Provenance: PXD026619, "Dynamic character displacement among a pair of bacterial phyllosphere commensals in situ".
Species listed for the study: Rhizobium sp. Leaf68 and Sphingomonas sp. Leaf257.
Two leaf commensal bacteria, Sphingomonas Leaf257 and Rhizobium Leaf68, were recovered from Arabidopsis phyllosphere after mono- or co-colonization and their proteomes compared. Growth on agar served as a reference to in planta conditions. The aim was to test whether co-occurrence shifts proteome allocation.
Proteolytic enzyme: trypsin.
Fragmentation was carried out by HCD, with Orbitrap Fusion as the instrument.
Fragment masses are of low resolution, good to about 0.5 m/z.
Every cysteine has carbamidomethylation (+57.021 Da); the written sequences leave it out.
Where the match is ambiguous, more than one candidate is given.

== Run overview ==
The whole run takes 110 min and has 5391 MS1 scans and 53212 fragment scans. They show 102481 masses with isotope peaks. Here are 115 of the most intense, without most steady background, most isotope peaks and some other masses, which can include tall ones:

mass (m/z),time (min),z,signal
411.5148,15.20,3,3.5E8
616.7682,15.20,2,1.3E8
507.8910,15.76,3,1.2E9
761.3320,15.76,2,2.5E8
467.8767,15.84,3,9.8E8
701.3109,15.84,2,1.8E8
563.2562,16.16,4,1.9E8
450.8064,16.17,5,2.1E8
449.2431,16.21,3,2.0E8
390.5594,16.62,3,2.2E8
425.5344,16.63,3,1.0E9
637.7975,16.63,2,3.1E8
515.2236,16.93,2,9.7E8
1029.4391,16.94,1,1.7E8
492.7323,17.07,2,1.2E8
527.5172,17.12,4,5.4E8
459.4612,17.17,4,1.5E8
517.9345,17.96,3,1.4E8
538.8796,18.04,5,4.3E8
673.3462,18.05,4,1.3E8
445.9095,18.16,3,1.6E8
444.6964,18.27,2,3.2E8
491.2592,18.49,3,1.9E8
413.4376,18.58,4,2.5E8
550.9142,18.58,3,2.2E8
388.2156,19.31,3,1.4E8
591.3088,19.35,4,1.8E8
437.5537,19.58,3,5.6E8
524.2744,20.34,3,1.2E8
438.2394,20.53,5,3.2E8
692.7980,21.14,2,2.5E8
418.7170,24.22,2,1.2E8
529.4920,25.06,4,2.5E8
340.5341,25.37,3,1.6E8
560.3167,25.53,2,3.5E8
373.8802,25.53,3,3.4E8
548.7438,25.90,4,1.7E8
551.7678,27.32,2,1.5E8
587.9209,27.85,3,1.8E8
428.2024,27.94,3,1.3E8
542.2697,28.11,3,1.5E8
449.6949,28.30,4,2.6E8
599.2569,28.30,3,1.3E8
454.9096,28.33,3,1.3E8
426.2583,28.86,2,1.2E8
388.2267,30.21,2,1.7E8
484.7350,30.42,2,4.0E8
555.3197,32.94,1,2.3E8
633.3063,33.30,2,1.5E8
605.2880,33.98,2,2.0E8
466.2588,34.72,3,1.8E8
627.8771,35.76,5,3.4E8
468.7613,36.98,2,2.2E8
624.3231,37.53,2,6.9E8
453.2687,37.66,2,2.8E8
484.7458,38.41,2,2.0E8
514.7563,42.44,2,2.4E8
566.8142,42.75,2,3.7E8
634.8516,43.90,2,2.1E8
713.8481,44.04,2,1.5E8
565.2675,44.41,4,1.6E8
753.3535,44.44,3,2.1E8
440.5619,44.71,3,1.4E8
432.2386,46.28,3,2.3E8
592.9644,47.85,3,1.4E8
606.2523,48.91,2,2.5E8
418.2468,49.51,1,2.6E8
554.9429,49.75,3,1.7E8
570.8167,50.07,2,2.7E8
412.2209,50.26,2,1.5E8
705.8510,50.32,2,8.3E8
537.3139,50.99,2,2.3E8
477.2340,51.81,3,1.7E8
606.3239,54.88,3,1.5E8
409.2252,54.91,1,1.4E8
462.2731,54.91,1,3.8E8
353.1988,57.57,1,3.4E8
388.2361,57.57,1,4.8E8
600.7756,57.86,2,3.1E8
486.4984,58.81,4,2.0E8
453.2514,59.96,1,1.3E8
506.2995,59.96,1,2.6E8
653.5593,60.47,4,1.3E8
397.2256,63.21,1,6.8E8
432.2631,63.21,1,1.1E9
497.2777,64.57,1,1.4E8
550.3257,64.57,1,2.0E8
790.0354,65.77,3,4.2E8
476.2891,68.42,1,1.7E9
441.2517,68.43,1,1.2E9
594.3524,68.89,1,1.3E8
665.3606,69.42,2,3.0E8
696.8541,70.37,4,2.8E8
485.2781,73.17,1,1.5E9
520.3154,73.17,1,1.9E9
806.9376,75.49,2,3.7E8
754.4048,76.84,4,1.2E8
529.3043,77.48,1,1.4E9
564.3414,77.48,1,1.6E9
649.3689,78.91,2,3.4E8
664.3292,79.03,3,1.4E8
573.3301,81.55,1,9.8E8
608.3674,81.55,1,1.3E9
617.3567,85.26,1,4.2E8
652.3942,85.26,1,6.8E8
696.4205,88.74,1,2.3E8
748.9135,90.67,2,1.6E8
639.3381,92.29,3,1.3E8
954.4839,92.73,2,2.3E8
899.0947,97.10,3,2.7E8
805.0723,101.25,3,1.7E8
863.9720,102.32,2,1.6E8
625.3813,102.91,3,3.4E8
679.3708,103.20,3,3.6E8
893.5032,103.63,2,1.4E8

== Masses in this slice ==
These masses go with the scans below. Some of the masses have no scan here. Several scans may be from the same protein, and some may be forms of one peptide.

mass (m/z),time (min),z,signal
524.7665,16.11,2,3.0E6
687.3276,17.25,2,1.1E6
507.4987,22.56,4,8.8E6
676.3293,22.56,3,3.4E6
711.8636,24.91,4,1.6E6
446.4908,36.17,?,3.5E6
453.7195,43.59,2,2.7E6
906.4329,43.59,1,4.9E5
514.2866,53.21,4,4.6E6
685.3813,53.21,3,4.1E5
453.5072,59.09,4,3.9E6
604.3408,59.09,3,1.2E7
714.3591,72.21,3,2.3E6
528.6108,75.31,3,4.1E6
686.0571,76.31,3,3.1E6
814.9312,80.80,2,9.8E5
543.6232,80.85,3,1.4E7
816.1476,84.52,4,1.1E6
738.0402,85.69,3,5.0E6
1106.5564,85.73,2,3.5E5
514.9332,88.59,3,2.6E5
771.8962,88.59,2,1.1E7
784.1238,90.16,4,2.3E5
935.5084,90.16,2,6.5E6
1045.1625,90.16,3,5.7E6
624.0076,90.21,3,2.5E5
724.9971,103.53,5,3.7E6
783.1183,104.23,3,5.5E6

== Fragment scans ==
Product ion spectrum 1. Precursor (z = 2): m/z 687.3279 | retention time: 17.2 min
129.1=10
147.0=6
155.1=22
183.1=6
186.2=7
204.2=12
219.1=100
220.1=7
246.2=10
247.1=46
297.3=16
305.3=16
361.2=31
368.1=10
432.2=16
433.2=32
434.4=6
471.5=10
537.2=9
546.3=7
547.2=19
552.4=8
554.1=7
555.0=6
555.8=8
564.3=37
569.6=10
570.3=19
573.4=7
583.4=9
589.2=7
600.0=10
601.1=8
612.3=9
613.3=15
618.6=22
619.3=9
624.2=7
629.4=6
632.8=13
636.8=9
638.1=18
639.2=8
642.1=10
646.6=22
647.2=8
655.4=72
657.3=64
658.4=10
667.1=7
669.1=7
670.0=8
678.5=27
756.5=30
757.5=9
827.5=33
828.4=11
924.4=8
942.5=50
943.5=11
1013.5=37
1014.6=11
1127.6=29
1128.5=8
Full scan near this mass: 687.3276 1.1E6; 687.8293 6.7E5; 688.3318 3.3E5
Annotated peaks: 129.1 y1-H2O | 147.0 y1 | 186.2 y2-H2O | 204.2 y2 | 219.1 a2 | 247.1 b2 | 305.3 y3 | 361.2 b3 | 432.2 b4 | 433.2 y5 | 547.2 b5 | 564.3 y12²⁺ | 570.3 y6 | 657.3 y7 | 658.4 y7 isotope | 678.5 precursor-H2O²⁺ | 756.5 y8 | 757.5 y8 isotope | 827.5 y9 | 828.4 y9 isotope | 942.5 y10 | 943.5 y10 isotope | 1013.5 y11 | 1014.6 y11 isotope | 1127.6 y12 | 1128.5 y12 isotope
Top candidate: M(ox)VNADAVSHGATGK
Conf.: 0.99
Source protein: Argininosuccinate synthase (argG, A0A7Y7UQN2, Sphingomonas sanguinis)

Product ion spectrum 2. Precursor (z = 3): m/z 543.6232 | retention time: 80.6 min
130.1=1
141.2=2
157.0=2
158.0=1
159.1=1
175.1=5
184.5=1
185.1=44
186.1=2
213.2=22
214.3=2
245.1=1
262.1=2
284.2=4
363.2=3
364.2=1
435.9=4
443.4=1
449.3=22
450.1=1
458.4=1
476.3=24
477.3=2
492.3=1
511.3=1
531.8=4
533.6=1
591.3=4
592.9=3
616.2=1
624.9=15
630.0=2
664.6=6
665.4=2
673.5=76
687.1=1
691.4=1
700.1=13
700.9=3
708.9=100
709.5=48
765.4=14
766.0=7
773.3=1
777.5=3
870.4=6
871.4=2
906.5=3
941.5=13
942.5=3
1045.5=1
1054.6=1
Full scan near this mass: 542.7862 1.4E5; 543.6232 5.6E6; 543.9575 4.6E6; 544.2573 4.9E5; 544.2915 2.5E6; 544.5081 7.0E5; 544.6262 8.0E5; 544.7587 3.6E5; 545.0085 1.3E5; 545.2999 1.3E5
Annotated peaks: 175.1 y1 | 185.1 a2 | 213.2 b2 | 284.2 b3 | 449.3 y10³⁺ | 476.3 y4 | 477.3 y4 isotope | 531.8 y8²⁺ | 591.3 y5 | 624.9 y9²⁺ or b10-H2O²⁺ | 673.5 y10²⁺ | 700.1 y11-H2O²⁺ | 708.9 y11²⁺ | 765.4 y12²⁺ | 777.5 y6 | 906.5 y7
Top candidate: VIAPWREWDLTSR
Conf.: 0.99
Source protein: Argininosuccinate synthase (argG, A0A7Y7UQN2, Sphingomonas sanguinis)

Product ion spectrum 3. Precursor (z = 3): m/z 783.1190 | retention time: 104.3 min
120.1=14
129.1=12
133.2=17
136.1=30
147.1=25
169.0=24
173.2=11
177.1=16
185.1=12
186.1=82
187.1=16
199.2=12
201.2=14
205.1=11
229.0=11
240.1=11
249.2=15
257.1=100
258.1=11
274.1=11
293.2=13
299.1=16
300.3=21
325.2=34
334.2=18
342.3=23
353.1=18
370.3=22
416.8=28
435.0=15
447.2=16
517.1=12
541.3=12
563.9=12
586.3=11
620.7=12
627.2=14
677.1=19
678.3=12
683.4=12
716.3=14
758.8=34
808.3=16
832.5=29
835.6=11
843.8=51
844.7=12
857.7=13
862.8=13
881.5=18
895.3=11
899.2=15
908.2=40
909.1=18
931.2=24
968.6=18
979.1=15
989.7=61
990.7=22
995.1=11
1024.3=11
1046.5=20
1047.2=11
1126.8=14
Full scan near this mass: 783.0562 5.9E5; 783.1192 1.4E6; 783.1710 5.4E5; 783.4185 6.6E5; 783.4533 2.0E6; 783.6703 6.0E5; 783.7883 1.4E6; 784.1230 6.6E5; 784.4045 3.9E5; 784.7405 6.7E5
Annotated peaks: 129.1 y1-H2O or b3²⁺ | 136.1 imm Y | 147.1 y1 | 169.0 b2-NH3 | 186.1 b2 | 257.1 b3 | 353.1 b4-NH3 | 370.3 b4 | 541.3 y5 | 563.9 y11²⁺ | 620.7 y12²⁺ | 677.1 y13²⁺ | 758.8 y14²⁺ | 832.5 b8 | 843.8 y16²⁺ | 881.5 y8 | 908.2 y17²⁺ | 968.6 y9 | 989.7 y18²⁺ | 1126.8 y11
Top candidate: ANALYEGLYLLGTSIARPLIAK
Conf.: 0.99
Source protein: Argininosuccinate synthase (argG, A0A7Y7UQN2, Sphingomonas sanguinis)

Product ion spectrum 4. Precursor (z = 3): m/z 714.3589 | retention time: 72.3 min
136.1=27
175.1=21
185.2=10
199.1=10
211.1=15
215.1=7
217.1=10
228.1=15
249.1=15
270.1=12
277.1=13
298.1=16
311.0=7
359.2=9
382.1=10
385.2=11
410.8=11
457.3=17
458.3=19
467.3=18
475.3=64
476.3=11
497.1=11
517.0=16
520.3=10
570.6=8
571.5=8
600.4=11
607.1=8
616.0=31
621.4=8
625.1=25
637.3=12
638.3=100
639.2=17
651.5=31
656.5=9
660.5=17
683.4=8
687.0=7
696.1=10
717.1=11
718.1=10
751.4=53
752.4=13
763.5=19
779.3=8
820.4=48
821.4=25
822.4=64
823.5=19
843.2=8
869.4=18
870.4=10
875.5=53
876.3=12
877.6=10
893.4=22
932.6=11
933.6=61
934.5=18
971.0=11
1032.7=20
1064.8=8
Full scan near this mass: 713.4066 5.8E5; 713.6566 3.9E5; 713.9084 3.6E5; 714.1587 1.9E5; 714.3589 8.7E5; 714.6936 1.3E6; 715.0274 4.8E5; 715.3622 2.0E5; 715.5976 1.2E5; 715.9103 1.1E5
Annotated peaks: 136.1 imm Y | 175.1 y1 | 410.8 b8²⁺ | 457.3 y4-H2O | 458.3 y4-NH3 | 467.3 b9²⁺ | 475.3 y4 | 476.3 y4 isotope | 517.0 b10²⁺ | 600.4 b6 | 616.0 b12-H2O²⁺ | 625.1 b12²⁺ | 638.3 y5 | 639.2 y5 isotope | 651.5 b13-H2O²⁺ | 660.5 b13²⁺ | 687.0 b14-H2O²⁺ | 696.1 b14²⁺ | 751.4 y6 | 763.5 b7 | 820.4 b8 | 821.4 b8 isotope | 822.4 y7 | 823.5 y7 isotope | 875.5 y8-H2O | 893.4 y8 | 933.6 b9 | 934.5 b9 isotope | 1032.7 b10
Top candidate: RGLDTGYGLVDTAAIYGNER
Conf.: 0.99
Source protein: Aldo/keto reductase (N4G62_02635, A0ABU5LLV6, Sphingomonas sanguinis)

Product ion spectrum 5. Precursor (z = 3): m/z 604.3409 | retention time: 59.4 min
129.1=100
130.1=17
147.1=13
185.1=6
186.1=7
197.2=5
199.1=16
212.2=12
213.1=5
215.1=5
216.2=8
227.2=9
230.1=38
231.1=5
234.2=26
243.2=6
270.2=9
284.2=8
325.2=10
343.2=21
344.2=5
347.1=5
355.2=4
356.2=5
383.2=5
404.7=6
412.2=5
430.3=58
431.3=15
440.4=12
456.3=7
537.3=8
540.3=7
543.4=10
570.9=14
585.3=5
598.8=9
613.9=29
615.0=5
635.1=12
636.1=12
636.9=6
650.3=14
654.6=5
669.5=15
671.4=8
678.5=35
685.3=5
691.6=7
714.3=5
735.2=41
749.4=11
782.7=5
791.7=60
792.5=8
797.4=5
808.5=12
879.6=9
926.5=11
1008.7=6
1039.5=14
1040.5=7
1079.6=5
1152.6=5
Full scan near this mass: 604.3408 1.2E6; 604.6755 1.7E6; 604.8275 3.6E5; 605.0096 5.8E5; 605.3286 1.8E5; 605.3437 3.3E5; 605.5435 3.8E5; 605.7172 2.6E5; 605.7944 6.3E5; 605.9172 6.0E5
Annotated peaks: 129.1 y1-H2O | 147.1 y1 | 212.2 b2-H2O | 216.2 y2-H2O | 230.1 b2 | 234.2 y2 | 325.2 b3-H2O | 343.2 b3 | 412.2 y4-H2O | 430.3 y4 | 431.3 y4 isotope | 440.4 y8²⁺ | 456.3 b4 | 540.3 y10²⁺ | 543.4 y5 | 570.9 b10²⁺ or y15³⁺ | 585.3 b5 | 613.9 y11²⁺ | 635.1 b11²⁺ | 669.5 y12-H2O²⁺ | 671.4 y6 | 678.5 y12²⁺ | 691.6 b12²⁺ | 735.2 y13²⁺ | 791.7 y14²⁺ | 808.5 y7 | 879.6 y8 | 1008.7 y9 | 1079.6 y10
Top candidate: TKLIEFAEAHQIPVSK
Conf.: 0.99
Source protein: Argininosuccinate synthase (argG, A0A7Y7UQN2, Sphingomonas sanguinis)

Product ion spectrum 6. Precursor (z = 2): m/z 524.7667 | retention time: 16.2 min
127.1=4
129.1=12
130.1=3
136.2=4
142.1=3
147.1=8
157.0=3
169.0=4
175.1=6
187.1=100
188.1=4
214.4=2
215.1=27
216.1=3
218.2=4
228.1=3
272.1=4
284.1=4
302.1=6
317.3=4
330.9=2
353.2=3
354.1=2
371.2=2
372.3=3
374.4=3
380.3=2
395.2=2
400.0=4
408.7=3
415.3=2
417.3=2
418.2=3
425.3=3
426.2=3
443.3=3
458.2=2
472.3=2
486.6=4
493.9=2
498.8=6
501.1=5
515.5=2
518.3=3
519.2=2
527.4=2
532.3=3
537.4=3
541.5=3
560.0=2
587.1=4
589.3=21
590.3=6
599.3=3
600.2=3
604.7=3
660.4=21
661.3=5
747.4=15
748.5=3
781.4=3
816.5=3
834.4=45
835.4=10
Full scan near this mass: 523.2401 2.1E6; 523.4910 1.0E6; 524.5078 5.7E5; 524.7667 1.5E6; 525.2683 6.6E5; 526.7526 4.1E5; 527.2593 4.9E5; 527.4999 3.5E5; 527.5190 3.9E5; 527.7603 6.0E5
Annotated peaks: 129.1 y1-H2O | 147.1 y1 | 187.1 a2 | 215.1 b2 | 218.2 y2 | 284.1 b3-H2O | 302.1 b3 | 317.3 y3 | 371.2 b4-H2O | 418.2 y4 | 532.3 y5 | 589.3 y6 | 590.3 y6 isotope | 660.4 y7 | 661.3 y7 isotope | 747.4 y8 | 748.5 y8 isotope | 816.5 y9-H2O | 834.4 y9 | 835.4 y9 isotope
Top candidate: DVSSAGNTVAK
Conf.: 0.99
Source protein: Entericidin A/B family lipoprotein (HKX05_07520, A0A147I2I8, Sphingomonas sanguinis)

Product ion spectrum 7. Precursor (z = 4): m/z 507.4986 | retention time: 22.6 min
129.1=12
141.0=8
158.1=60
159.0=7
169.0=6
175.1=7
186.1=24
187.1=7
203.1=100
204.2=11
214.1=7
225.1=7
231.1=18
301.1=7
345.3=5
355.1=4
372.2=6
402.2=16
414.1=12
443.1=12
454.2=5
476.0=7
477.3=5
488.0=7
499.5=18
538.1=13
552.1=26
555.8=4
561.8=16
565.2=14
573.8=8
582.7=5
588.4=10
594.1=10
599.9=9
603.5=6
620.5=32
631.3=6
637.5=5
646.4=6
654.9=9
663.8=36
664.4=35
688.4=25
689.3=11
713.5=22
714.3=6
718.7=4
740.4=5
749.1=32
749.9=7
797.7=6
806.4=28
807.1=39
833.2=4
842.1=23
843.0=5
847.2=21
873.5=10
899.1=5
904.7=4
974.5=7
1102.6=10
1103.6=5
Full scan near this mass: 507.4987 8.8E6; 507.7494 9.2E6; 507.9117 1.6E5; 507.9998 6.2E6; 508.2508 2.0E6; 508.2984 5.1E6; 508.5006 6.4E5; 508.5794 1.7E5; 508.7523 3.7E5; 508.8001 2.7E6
Annotated peaks: 158.1 y1-NH3 | 175.1 y1 | 203.1 a2 | 231.1 b2 | 345.3 b3 | 402.2 y3 | 414.1 y12³⁺ | 443.1 y13³⁺ | 538.1 y16³⁺ | 552.1 y11²⁺ | 561.8 y17³⁺ | 599.9 y18³⁺ | 620.5 y12²⁺ | 631.3 y5 | 654.9 y13-H2O²⁺ | 663.8 y13²⁺ | 688.4 y6 | 689.3 y6 isotope | 713.5 y14²⁺ | 749.1 y15²⁺ | 806.4 y16²⁺ | 842.1 y17²⁺ | 873.5 y8 | 899.1 y18²⁺ | 974.5 y9 | 1102.6 y11 | 1103.6 y11 isotope
Top candidate: MVNADAVSHGATGKGNDQVR
Conf.: 0.99
Source protein: Argininosuccinate synthase (argG, A0A7Y7UQN2, Sphingomonas sanguinis)

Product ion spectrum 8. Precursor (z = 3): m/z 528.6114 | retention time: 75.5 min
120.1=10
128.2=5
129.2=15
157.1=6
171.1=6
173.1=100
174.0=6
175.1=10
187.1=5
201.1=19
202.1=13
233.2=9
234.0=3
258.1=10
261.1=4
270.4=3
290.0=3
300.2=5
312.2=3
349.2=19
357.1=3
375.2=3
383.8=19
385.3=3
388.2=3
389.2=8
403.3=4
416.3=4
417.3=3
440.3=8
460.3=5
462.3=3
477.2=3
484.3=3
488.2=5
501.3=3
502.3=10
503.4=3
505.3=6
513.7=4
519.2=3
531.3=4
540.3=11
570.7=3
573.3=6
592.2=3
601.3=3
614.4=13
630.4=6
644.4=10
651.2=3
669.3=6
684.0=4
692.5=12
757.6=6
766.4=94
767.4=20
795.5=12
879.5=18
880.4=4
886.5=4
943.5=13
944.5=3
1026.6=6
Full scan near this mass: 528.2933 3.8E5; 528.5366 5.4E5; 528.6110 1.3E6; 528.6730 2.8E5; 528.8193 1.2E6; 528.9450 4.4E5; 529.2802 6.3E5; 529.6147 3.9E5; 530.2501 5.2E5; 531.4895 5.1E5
Annotated peaks: 120.1 imm F | 157.1 y1-H2O | 173.1 a2 | 175.1 y1 | 201.1 b2 | 258.1 b3 | 357.1 b4 | 383.8 y6²⁺ | 385.3 y3-H2O | 403.3 y3 | 440.3 y7²⁺ | 540.3 y4 | 570.7 y9²⁺ | 614.4 y10²⁺ | 669.3 y5 | 692.5 y12²⁺ | 766.4 y6 | 767.4 y6 isotope | 879.5 y7 | 880.4 y7 isotope
Top candidate: SIGVSNFLPEHLDR
Conf.: 0.99
Source protein: Aldo/keto reductase (N4G62_02635, A0ABU5LLV6, Sphingomonas sanguinis)

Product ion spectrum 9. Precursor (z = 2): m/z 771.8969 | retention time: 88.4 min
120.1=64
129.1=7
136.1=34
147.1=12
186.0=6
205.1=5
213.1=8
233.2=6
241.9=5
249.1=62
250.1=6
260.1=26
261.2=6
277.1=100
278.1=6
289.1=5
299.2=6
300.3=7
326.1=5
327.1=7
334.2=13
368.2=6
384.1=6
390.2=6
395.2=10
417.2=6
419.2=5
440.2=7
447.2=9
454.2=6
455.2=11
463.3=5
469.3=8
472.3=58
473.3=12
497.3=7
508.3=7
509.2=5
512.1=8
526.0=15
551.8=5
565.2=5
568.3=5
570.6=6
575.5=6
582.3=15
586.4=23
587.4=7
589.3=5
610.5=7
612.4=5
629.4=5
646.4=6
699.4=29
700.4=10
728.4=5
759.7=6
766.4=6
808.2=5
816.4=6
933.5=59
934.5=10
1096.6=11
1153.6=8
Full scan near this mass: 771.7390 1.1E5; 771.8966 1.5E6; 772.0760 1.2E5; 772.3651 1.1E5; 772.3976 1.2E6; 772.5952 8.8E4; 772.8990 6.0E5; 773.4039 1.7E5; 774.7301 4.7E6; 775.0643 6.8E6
Annotated peaks: 129.1 y1-H2O | 136.1 imm Y | 147.1 y1 | 249.1 a2 | 260.1 y2 | 277.1 b2 | 390.2 b3 | 419.2 a4 | 447.2 b4 | 454.2 y4-H2O | 455.2 y4-NH3 | 472.3 y4 | 473.3 y4 isotope | 582.3 a5 | 586.4 y5 | 587.4 y5 isotope | 699.4 y6 | 700.4 y6 isotope | 816.4 a7 | 933.5 y8 | 934.5 y8 isotope | 1096.6 y9 | 1153.6 y10
Top candidate: FELGYYALNPDIK
Conf.: 0.99
Source protein: Argininosuccinate synthase (argG, A0A7Y7UQN2, Sphingomonas sanguinis)

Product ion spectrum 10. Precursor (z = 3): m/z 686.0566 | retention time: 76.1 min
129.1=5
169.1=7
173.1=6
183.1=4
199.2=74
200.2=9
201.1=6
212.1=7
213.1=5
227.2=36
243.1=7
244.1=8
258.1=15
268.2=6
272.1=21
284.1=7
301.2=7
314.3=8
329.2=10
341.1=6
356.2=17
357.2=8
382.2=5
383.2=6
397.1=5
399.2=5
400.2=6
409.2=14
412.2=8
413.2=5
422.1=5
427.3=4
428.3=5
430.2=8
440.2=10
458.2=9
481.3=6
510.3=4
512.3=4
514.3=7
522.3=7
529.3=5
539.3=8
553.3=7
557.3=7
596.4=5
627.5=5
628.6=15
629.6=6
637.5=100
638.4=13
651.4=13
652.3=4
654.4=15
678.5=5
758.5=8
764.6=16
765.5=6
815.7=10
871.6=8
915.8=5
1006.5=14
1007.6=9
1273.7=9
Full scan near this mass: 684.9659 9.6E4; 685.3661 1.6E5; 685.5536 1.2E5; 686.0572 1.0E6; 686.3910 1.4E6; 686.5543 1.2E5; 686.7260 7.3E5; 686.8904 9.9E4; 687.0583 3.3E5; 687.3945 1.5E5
Annotated peaks: 199.2 a2 | 227.2 b2 | 272.1 y2 | 356.2 b3 | 409.2 y3 | 427.3 b4 | 458.2 y12³⁺ | 522.3 y4 | 553.3 y9²⁺ | 637.5 y11²⁺ | 651.4 y5 | 652.3 y5 isotope | 764.6 y6 or y14²⁺ | 815.7 y15²⁺ or b16-H2O²⁺ | 1006.5 y8 | 1007.6 y8 isotope | 1273.7 y11
Top candidate: IIEATGVVPAVNQIELHPR
Conf.: 0.99
Source protein: Aldo/keto reductase (N4G62_02635, A0ABU5LLV6, Sphingomonas sanguinis)

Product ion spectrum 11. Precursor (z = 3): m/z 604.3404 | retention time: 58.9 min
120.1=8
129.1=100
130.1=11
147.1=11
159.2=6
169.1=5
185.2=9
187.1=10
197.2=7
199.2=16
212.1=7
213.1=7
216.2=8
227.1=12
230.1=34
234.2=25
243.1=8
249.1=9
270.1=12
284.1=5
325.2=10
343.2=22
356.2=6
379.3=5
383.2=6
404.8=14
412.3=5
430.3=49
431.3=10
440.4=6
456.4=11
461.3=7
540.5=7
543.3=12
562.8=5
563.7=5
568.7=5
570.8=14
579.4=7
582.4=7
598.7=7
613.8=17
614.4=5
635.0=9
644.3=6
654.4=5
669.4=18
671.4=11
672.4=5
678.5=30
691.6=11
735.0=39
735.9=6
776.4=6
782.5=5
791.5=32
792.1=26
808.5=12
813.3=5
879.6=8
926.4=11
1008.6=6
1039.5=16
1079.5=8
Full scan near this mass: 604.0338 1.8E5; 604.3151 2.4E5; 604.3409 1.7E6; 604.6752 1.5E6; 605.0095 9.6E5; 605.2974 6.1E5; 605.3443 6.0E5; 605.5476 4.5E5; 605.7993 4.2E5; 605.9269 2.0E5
The same precursor as scan 5 and at about the same time. Recurring here: that scan's y8²⁺, y9, y10, y10²⁺, y11²⁺, y12²⁺, y13²⁺ and y14²⁺.
Annotated peaks: 120.1 imm F | 129.1 y1-H2O | 147.1 y1 | 212.1 b2-H2O | 216.2 y2-H2O | 230.1 b2 | 234.2 y2 | 325.2 b3-H2O | 343.2 b3 | 404.8 y7²⁺ | 412.3 y4-H2O | 430.3 y4 | 431.3 y4 isotope | 440.4 y8²⁺ | 456.4 b4 | 540.5 y10²⁺ | 543.3 y5 | 570.8 b10²⁺ or y15³⁺ | 613.8 y11²⁺ | 635.0 b11²⁺ | 654.4 y6-NH3 | 669.4 y12-H2O²⁺ | 671.4 y6 | 672.4 y6 isotope | 678.5 y12²⁺ | 691.6 b12²⁺ | 735.0 y13²⁺ | 782.5 y14-H2O²⁺ | 791.5 y14²⁺ | 808.5 y7 | 879.6 y8 | 1008.6 y9 | 1079.5 y10
Top candidate: TKLIEFAEAHQIPVSK
Conf.: 0.99
Source protein: Argininosuccinate synthase (argG, A0A7Y7UQN2, Sphingomonas sanguinis)

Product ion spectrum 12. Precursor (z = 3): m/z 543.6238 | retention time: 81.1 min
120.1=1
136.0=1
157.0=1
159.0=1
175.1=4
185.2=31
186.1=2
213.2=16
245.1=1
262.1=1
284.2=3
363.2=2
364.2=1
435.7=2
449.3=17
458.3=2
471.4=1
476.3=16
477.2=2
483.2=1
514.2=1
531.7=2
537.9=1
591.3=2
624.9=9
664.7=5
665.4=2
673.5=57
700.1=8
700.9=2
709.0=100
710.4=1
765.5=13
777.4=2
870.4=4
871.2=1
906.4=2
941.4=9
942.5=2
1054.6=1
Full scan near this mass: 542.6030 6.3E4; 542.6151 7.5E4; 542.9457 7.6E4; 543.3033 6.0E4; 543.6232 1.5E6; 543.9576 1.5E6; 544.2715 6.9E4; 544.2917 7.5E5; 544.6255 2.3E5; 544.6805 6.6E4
Same precursor as scan 2 and at about the same time. The peaks in common include scan 2's y4, y6, y7, y8²⁺, y10²⁺, y10³⁺, y11²⁺ and y12²⁺.
Annotated peaks: 159.0 imm W | 175.1 y1 | 185.2 a2 | 213.2 b2 | 284.2 b3 | 363.2 y3 | 449.3 y10³⁺ | 476.3 y4 | 477.2 y4 isotope | 531.7 y8²⁺ | 624.9 y9²⁺ or b10-H2O²⁺ | 673.5 y10²⁺ | 709.0 y11²⁺ | 765.5 y12²⁺ | 777.4 y6 | 906.4 y7
Top candidate: VIAPWREWDLTSR
Conf.: 0.99
Source protein: Argininosuccinate synthase (argG, A0A7Y7UQN2, Sphingomonas sanguinis)

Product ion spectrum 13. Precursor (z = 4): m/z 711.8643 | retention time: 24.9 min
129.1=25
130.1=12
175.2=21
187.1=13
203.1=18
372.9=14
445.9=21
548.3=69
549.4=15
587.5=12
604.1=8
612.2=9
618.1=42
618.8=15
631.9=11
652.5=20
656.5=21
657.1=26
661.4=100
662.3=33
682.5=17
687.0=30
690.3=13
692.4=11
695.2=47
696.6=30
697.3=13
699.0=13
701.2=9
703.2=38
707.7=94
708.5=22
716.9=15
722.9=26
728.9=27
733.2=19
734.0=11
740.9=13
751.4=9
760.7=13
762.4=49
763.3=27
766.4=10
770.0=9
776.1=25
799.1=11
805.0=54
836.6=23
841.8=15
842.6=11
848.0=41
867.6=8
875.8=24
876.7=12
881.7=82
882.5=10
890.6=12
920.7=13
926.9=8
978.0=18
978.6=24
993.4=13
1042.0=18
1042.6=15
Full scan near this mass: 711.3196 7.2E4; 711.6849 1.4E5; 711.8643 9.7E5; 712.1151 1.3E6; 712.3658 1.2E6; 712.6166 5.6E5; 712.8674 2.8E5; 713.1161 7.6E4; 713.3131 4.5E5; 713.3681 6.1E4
Annotated peaks: no assignments
Top candidate: unassigned

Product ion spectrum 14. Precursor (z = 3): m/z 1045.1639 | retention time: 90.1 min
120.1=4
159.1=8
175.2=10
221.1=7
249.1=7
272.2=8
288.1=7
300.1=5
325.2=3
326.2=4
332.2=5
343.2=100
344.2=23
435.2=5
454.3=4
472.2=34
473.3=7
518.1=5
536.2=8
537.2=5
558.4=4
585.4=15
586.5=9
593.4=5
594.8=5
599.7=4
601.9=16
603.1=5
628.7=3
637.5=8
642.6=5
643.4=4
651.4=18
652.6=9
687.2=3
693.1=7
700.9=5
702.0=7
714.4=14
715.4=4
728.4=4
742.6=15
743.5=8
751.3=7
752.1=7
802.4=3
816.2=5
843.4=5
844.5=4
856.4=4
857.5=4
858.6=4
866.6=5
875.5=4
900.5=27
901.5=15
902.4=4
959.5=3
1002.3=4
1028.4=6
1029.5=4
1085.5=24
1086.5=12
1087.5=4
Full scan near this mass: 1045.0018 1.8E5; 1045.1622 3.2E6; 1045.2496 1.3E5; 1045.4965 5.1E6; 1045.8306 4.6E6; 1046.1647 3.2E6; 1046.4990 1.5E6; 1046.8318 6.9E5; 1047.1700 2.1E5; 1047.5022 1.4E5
Annotated peaks: 120.1 imm F | 159.1 imm W | 175.2 y1 | 272.2 a2 | 325.2 y3-H2O | 326.2 y3-NH3 | 343.2 y3 | 454.3 y4-H2O | 472.2 y4 | 473.3 y4 isotope | 585.4 y5 | 601.9 b9²⁺ | 651.4 b10²⁺ | 700.9 b11²⁺ | 714.4 y6 | 715.4 y6 isotope | 843.4 y7 | 856.4 b6 | 875.5 b14²⁺ | 900.5 y8 | 901.5 y8 isotope | 1085.5 y10 | 1086.5 y10 isotope
Top candidate: WLQQHYGCEVVTFTADLGQGEELEPAR
Conf.: 0.99
Source protein: Argininosuccinate synthase (argG, A0A7Y7UQN2, Sphingomonas sanguinis)

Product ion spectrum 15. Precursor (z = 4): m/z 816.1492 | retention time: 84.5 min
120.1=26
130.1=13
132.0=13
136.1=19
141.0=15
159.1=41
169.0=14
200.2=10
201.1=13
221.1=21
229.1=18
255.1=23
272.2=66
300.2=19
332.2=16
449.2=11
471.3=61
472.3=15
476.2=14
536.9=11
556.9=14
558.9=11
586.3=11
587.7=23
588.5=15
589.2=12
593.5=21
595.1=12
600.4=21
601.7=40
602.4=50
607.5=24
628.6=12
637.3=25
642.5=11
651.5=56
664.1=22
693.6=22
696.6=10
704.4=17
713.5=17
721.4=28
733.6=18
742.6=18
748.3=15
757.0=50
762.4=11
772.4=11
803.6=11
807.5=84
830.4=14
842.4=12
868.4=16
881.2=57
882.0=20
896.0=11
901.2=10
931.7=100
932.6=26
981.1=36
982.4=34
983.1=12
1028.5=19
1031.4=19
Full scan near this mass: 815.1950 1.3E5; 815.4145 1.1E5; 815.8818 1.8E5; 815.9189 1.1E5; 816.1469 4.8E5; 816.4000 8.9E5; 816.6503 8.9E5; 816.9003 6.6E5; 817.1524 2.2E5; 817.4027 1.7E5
Compared with scan 14, the neutral mass is about 128.10 Da heavier. The peaks in common include scan 14's b9²⁺ and b10²⁺. Moved by the same mass: that scan's y3 to 471.3 (y4 here), y4 to 600.4 (y5 here), y5 to 713.5 (y6 here), y6 to 842.4 (y7 here), y8 to 1028.5 (y9 here).
Annotated peaks: 120.1 imm F | 130.1 y1-NH3 | 136.1 imm Y | 159.1 imm W | 272.2 a2 | 300.2 b2 | 471.3 y4 | 472.3 y4 isotope | 600.4 y5 | 601.7 b9²⁺ | 607.5 y11²⁺ | 651.5 b10²⁺ | 664.1 y12²⁺ | 693.6 b5 | 713.5 y6 | 721.4 y13²⁺ | 757.0 y14²⁺ | 807.5 y15²⁺ | 842.4 y7 | 881.2 y16²⁺ | 931.7 y17²⁺ | 981.1 y18²⁺ | 1028.5 y9
Top candidate: WLQQHYGCEVVTFTADLGQGEELEPARK
Conf.: 0.99
Source protein: Argininosuccinate synthase (argG, A0A7Y7UQN2, Sphingomonas sanguinis)

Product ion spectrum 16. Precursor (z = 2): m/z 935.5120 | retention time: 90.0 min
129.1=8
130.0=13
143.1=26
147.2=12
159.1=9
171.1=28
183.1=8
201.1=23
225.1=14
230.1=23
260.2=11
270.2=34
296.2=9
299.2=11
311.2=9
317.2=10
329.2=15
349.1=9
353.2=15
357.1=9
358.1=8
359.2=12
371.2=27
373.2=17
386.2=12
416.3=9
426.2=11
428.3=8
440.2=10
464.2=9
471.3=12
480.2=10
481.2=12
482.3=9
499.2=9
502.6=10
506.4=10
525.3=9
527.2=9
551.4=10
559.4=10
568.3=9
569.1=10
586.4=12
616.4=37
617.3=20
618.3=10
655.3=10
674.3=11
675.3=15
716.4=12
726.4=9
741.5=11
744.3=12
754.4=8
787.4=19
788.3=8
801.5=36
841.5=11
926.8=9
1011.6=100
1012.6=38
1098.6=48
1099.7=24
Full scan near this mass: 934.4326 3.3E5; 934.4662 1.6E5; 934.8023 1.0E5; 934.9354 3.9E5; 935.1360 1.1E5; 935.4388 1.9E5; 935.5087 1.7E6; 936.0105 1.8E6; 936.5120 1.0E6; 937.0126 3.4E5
Annotated peaks: 129.1 y1-H2O | 143.1 a2 | 147.2 y1 | 159.1 imm W | 171.1 b2 | 260.2 y2 | 270.2 b3 | 353.2 b4-H2O | 371.2 b4 | 373.2 y3 | 471.3 a5 | 499.2 b5 | 506.4 y10²⁺ | 559.4 y5 | 568.3 b6-H2O | 586.4 b6 | 616.4 y6 | 744.3 y7 or a7 | 754.4 b7-H2O | 801.5 y8 | 841.5 b8-H2O | 926.8 precursor-H2O²⁺ | 1011.6 y10 | 1012.6 y10 isotope | 1098.6 y11 | 1099.7 y11 isotope
Top candidate: GIVTQSWSPLGQGGELLK
Conf.: 0.99
Source protein: a variant or close relative of Aldo/keto reductase (N4G62_02635, A0ABU5LLV6, Sphingomonas sanguinis)

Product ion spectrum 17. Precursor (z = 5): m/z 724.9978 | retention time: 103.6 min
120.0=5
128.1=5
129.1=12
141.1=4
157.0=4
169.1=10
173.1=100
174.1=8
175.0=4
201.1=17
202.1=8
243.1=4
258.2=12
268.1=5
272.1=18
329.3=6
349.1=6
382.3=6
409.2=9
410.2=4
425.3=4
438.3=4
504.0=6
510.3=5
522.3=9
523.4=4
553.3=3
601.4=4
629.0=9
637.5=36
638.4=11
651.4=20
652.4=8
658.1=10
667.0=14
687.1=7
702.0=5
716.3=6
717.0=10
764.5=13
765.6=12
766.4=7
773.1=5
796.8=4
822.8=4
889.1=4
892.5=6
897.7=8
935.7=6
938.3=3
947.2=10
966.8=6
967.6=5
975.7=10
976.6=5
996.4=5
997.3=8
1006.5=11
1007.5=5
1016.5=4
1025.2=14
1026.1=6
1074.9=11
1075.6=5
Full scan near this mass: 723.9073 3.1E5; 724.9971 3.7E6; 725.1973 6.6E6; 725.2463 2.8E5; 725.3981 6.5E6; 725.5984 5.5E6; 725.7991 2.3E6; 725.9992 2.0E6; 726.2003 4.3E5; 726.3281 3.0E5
Against scan 10, the neutral mass is about 1564.80 Da heavier. Shared peaks include scan 10's y2, y3, y4, y5, y8, y9²⁺ and y11²⁺.
Annotated peaks: 120.0 imm F | 173.1 a2 | 201.1 b2 | 258.2 b3 | 272.1 y2 | 329.3 a4 | 409.2 y3 | 522.3 y4 | 523.4 y4 isotope | 553.3 y9²⁺ | 637.5 y11²⁺ | 651.4 y5 | 652.4 y5 isotope | 764.5 y6 | 892.5 y7 | 1006.5 y8 | 1007.5 y8 isotope | 1075.6 b20²⁺
Top candidate: SIGVSNFLPEHLDRIIEATGVVPAVNQIELHPR
Conf.: 0.99
Source protein: Aldo/keto reductase (N4G62_02635, A0ABU5LLV6, Sphingomonas sanguinis)

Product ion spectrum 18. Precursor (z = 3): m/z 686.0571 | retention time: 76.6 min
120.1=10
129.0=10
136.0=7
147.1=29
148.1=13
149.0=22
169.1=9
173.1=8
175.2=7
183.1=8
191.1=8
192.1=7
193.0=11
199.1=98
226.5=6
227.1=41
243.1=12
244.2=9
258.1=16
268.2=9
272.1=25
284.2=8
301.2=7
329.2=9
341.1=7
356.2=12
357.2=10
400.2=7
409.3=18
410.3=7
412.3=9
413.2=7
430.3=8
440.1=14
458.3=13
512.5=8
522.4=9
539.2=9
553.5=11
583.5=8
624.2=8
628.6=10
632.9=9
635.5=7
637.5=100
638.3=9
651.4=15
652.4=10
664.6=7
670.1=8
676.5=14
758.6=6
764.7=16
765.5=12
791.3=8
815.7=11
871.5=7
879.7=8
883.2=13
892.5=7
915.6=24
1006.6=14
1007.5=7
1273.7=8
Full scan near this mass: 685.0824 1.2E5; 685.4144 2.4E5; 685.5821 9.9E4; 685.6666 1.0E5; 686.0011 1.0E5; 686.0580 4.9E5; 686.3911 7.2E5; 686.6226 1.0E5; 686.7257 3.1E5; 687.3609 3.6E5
The same precursor as scan 10. Recurring here: that scan's y3, y4, y5, y8, y9²⁺, y11, y11²⁺ and y12³⁺.
Annotated peaks: 175.2 y1 | 199.1 a2 | 227.1 b2 | 272.1 y2 | 356.2 b3 | 409.3 y3 | 410.3 y3 isotope | 458.3 y12³⁺ | 522.4 y4 | 553.5 y9²⁺ | 628.6 y11-H2O²⁺ | 637.5 y11²⁺ | 651.4 y5 | 815.7 y15²⁺ or b16-H2O²⁺ | 892.5 y7 | 915.6 y17²⁺ | 1006.6 y8 | 1007.5 y8 isotope | 1273.7 y11
Top candidate: IIEATGVVPAVNQIELHPR
Conf.: 0.99
Source protein: Aldo/keto reductase (N4G62_02635, A0ABU5LLV6, Sphingomonas sanguinis)

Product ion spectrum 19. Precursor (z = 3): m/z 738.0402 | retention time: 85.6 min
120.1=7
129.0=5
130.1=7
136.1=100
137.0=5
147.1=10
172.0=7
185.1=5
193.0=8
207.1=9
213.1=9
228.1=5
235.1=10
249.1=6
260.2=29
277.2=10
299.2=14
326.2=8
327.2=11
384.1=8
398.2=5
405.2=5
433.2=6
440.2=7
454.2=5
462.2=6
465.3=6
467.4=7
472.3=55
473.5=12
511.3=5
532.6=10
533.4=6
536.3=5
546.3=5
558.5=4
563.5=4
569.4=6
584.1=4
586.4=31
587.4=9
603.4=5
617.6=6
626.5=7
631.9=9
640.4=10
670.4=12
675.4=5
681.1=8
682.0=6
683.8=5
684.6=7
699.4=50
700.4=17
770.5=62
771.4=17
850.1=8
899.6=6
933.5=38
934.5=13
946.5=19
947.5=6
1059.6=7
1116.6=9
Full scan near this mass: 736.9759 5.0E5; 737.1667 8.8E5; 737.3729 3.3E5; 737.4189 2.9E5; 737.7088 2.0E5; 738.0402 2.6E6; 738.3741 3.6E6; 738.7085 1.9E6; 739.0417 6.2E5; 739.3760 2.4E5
Compared with scan 9, this peptide measures about 669.32 Da heavier. Recurring here: that scan's y1, y2, y4, y5, y6 and y8. Shifted by that mass: that scan's b2 to 946.5 (b8 here), b3 to 1059.6 (b9 here), b4 to 1116.6 (b10 here).
Annotated peaks: 120.1 imm F | 130.1 y1-NH3 | 136.1 imm Y | 147.1 y1 | 172.0 b2 | 260.2 y2 | 398.2 b4-NH3 | 454.2 y4-H2O | 467.4 y8²⁺ | 472.3 y4 | 473.5 y4 isotope | 569.4 y5-NH3 | 586.4 y5 | 587.4 y5 isotope | 640.4 b11²⁺ | 670.4 b6 | 681.1 y17³⁺ | 699.4 y6 | 700.4 y6 isotope | 770.5 y7 | 771.4 y7 isotope | 850.1 y14²⁺ | 899.6 y15²⁺ | 933.5 y8 | 934.5 y8 isotope | 946.5 b8 | 947.5 b8 isotope | 1059.6 b9 | 1116.6 b10
Top candidate: GNDQVRFELGYYALNPDIK
Conf.: 0.99
Source protein: Argininosuccinate synthase (argG, A0A7Y7UQN2, Sphingomonas sanguinis)

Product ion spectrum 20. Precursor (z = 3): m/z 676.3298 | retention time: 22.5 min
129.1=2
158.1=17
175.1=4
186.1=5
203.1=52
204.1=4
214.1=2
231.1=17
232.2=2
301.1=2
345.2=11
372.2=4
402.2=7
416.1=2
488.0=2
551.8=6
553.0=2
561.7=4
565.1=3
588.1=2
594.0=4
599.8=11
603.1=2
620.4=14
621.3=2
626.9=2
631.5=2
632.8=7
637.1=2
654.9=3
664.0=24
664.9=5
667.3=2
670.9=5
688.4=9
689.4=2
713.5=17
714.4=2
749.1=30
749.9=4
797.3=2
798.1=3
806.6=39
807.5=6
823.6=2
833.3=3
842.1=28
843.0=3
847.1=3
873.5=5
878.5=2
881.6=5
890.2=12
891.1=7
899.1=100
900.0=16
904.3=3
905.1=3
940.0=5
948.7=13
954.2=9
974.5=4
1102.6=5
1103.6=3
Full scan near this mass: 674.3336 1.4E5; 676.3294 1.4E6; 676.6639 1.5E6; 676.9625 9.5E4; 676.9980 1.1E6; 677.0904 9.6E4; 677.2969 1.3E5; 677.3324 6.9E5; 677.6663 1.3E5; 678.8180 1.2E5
Same neutral mass as scan 7, in a different charge state and at about the same time. The peaks in common include scan 7's y12²⁺, y13²⁺, y14²⁺, y15²⁺, y16²⁺, y17²⁺, y18²⁺ and y18³⁺.
Annotated peaks: 158.1 y1-NH3 | 175.1 y1 | 203.1 a2 | 231.1 b2 | 345.2 b3 | 402.2 y3 | 416.1 b4 | 551.8 y11²⁺ | 599.8 y18³⁺ | 620.4 y12²⁺ | 631.5 y5 | 664.0 y13²⁺ | 688.4 y6 | 689.4 y6 isotope | 713.5 y14²⁺ | 749.1 y15²⁺ | 806.6 y16²⁺ | 842.1 y17²⁺ | 873.5 y8 | 899.1 y18²⁺ | 948.7 y19²⁺ | 974.5 y9 | 1102.6 y11 | 1103.6 y11 isotope
Top candidate: MVNADAVSHGATGKGNDQVR
Conf.: 0.99
Source protein: Argininosuccinate synthase (argG, A0A7Y7UQN2, Sphingomonas sanguinis)

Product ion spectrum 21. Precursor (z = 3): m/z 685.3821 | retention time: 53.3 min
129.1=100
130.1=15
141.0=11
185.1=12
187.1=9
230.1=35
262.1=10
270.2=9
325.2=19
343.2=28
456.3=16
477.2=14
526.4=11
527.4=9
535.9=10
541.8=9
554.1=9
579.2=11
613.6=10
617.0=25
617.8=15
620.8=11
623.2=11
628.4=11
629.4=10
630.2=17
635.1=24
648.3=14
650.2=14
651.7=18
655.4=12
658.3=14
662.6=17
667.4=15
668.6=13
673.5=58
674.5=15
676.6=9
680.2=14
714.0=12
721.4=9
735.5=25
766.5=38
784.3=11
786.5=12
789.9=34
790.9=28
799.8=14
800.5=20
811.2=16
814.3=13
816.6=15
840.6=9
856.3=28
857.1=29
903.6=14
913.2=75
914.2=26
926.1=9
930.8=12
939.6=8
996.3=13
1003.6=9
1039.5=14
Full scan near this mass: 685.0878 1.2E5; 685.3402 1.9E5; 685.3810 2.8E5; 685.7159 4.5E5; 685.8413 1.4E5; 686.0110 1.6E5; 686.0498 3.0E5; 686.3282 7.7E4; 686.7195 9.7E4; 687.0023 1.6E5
Relative to scan 5, this peptide measures about 243.12 Da heavier. Shared peaks include scan 5's b2, b3, b4 and b11²⁺. Shifted by that mass, divided by the ion's charge: scan 5's y2 to 477.2 (y4 here), y4 to 673.5 (y6 here), y11²⁺ to 735.5 (y13²⁺ here), y12²⁺ to 799.8 (y14²⁺ here), y13²⁺ to 856.3 (y15²⁺ here).
Annotated peaks: 129.1 y1-H2O | 230.1 b2 | 262.1 y2 | 325.2 b3-H2O | 343.2 b3 | 456.3 b4 | 477.2 y4 | 526.4 y9²⁺ | 635.1 b11²⁺ | 655.4 y6-H2O | 673.5 y6 | 674.5 y6 isotope | 735.5 y13²⁺ | 789.9 b14²⁺ | 799.8 y14²⁺ | 856.3 y15²⁺ | 913.2 y16²⁺ | 1003.6 b9
Top candidate: TKLIEFAEAHQIPVSKDK
Conf.: 0.99
Source protein: Argininosuccinate synthase (argG, A0A7Y7UQN2, Sphingomonas sanguinis)

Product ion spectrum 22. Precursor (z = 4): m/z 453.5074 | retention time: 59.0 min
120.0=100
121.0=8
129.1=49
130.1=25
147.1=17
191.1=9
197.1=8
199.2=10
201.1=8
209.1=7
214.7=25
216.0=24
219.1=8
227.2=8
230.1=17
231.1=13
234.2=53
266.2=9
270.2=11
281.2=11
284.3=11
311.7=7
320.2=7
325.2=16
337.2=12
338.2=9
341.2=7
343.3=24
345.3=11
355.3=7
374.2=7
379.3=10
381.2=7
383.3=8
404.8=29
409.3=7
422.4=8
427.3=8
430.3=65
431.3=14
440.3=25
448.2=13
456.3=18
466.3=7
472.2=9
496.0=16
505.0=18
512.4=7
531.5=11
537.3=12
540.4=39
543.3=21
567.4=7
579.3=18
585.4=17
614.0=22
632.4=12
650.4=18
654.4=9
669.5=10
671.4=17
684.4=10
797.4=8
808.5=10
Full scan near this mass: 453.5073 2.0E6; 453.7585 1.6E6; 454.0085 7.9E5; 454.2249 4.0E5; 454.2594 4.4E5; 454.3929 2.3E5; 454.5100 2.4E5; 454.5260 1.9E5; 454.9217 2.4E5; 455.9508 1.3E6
Same neutral mass as scan 5, in a different charge state and at about the same time. Recurring here: that scan's y2, y4, y5, y6, y7, y8²⁺, y10²⁺ and y11²⁺.
Annotated peaks: 120.0 imm F | 129.1 y1-H2O | 147.1 y1 | 230.1 b2 | 234.2 y2 | 325.2 b3-H2O | 343.3 b3 | 404.8 y7²⁺ | 430.3 y4 | 431.3 y4 isotope | 440.3 y8²⁺ | 456.3 b4 | 505.0 y9²⁺ | 540.4 y10²⁺ | 543.3 y5 | 567.4 b5-H2O | 585.4 b5 | 614.0 y11²⁺ | 654.4 y6-NH3 | 671.4 y6 | 808.5 y7
Top candidate: TKLIEFAEAHQIPVSK
Conf.: 0.99
Source protein: Argininosuccinate synthase (argG, A0A7Y7UQN2, Sphingomonas sanguinis)

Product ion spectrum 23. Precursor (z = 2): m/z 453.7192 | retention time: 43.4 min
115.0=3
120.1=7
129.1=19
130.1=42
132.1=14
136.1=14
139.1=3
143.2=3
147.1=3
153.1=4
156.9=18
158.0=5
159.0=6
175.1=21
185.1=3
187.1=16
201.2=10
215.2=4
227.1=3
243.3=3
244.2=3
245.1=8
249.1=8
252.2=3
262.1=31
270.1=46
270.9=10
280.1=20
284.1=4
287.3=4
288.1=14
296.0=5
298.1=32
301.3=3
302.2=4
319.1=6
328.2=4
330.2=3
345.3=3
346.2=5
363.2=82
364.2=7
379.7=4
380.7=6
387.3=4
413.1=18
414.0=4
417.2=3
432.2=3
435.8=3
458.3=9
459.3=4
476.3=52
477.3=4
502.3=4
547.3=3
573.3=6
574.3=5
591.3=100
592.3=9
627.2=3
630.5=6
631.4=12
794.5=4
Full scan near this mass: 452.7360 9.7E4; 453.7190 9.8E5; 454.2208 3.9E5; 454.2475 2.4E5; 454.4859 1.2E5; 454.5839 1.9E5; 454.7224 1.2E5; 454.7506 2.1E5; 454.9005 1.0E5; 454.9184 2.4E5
Relative to scan 2, this peptide measures about 722.42 Da lighter. The peaks in common include scan 2's y1, y4 and y5.
Annotated peaks: 159.0 imm W | 175.1 y1 | 245.1 y2-NH3 | 262.1 y2 | 288.1 a2 | 298.1 b2-H2O | 345.3 y3-H2O | 346.2 y3-NH3 | 363.2 y3 | 364.2 y3 isotope | 413.1 b3-H2O | 414.0 b3-H2O isotope | 458.3 y4-H2O | 476.3 y4 | 477.3 y4 isotope | 573.3 y5-H2O | 591.3 y5 | 592.3 y5 isotope | 627.2 b5-H2O
Top candidate: EWDLTSR
Conf.: 0.99
Source protein: Argininosuccinate synthase (argG, A0A7Y7UQN2, Sphingomonas sanguinis)

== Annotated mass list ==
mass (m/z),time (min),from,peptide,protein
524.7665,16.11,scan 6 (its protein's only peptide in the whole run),DVSSAGNTVAK,Entericidin A/B family lipoprotein (A0A147I2I8) (rests on one peptide)
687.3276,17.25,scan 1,M(ox)VNADAVSHGATGK,argG
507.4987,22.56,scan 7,MVNADAVSHGATGKGNDQVR,argG
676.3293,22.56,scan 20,MVNADAVSHGATGKGNDQVR,argG
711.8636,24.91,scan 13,not assigned,-
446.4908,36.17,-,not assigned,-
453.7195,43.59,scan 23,EWDLTSR,argG
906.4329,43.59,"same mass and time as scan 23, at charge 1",EWDLTSR,argG
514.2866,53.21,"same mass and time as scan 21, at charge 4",TKLIEFAEAHQIPVSKDK,argG
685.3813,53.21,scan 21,TKLIEFAEAHQIPVSKDK,argG
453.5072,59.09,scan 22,TKLIEFAEAHQIPVSK,argG
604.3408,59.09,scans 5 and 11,TKLIEFAEAHQIPVSK,argG
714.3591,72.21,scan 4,RGLDTGYGLVDTAAIYGNER,Aldo/keto reductase (A0ABU5LLV6)
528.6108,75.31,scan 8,SIGVSNFLPEHLDR,Aldo/keto reductase (A0ABU5LLV6)
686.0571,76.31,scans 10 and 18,IIEATGVVPAVNQIELHPR,Aldo/keto reductase (A0ABU5LLV6)
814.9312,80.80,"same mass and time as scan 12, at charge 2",VIAPWREWDLTSR,argG
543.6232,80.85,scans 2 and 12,VIAPWREWDLTSR,argG
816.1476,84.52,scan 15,WLQQHYGCEVVTFTADLGQGEELEPARK,argG
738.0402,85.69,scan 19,GNDQVRFELGYYALNPDIK,argG
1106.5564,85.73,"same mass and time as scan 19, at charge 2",GNDQVRFELGYYALNPDIK,argG
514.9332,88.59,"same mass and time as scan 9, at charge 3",FELGYYALNPDIK,argG
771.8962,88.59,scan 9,FELGYYALNPDIK,argG
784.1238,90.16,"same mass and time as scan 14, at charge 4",WLQQHYGCEVVTFTADLGQGEELEPAR,argG
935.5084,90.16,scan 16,GIVTQSWSPLGQGGELLK,a variant or close relative of Aldo/keto reductase (A0ABU5LLV6)
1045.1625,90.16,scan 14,WLQQHYGCEVVTFTADLGQGEELEPAR,argG
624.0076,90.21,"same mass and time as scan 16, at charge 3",GIVTQSWSPLGQGGELLK,a variant or close relative of Aldo/keto reductase (A0ABU5LLV6)
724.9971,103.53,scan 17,SIGVSNFLPEHLDRIIEATGVVPAVNQIELHPR,Aldo/keto reductase (A0ABU5LLV6)
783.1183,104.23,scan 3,ANALYEGLYLLGTSIARPLIAK,argG

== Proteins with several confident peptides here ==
- Scans 1, 2, 3, 5, 7, 9, 11, 12, 14, 15, 19, 20, 21, 22 and 23: 11 peptides of Argininosuccinate synthase (argG, A0A7Y7UQN2, Sphingomonas sanguinis). These scans cover residues 24-51, 83-104 and 112-175 of its 406 residues.
- Scans 4, 8, 10, 16, 17 and 18: 5 peptides of Aldo/keto reductase (N4G62_02635, A0ABU5LLV6, Sphingomonas sanguinis) or of its close relatives.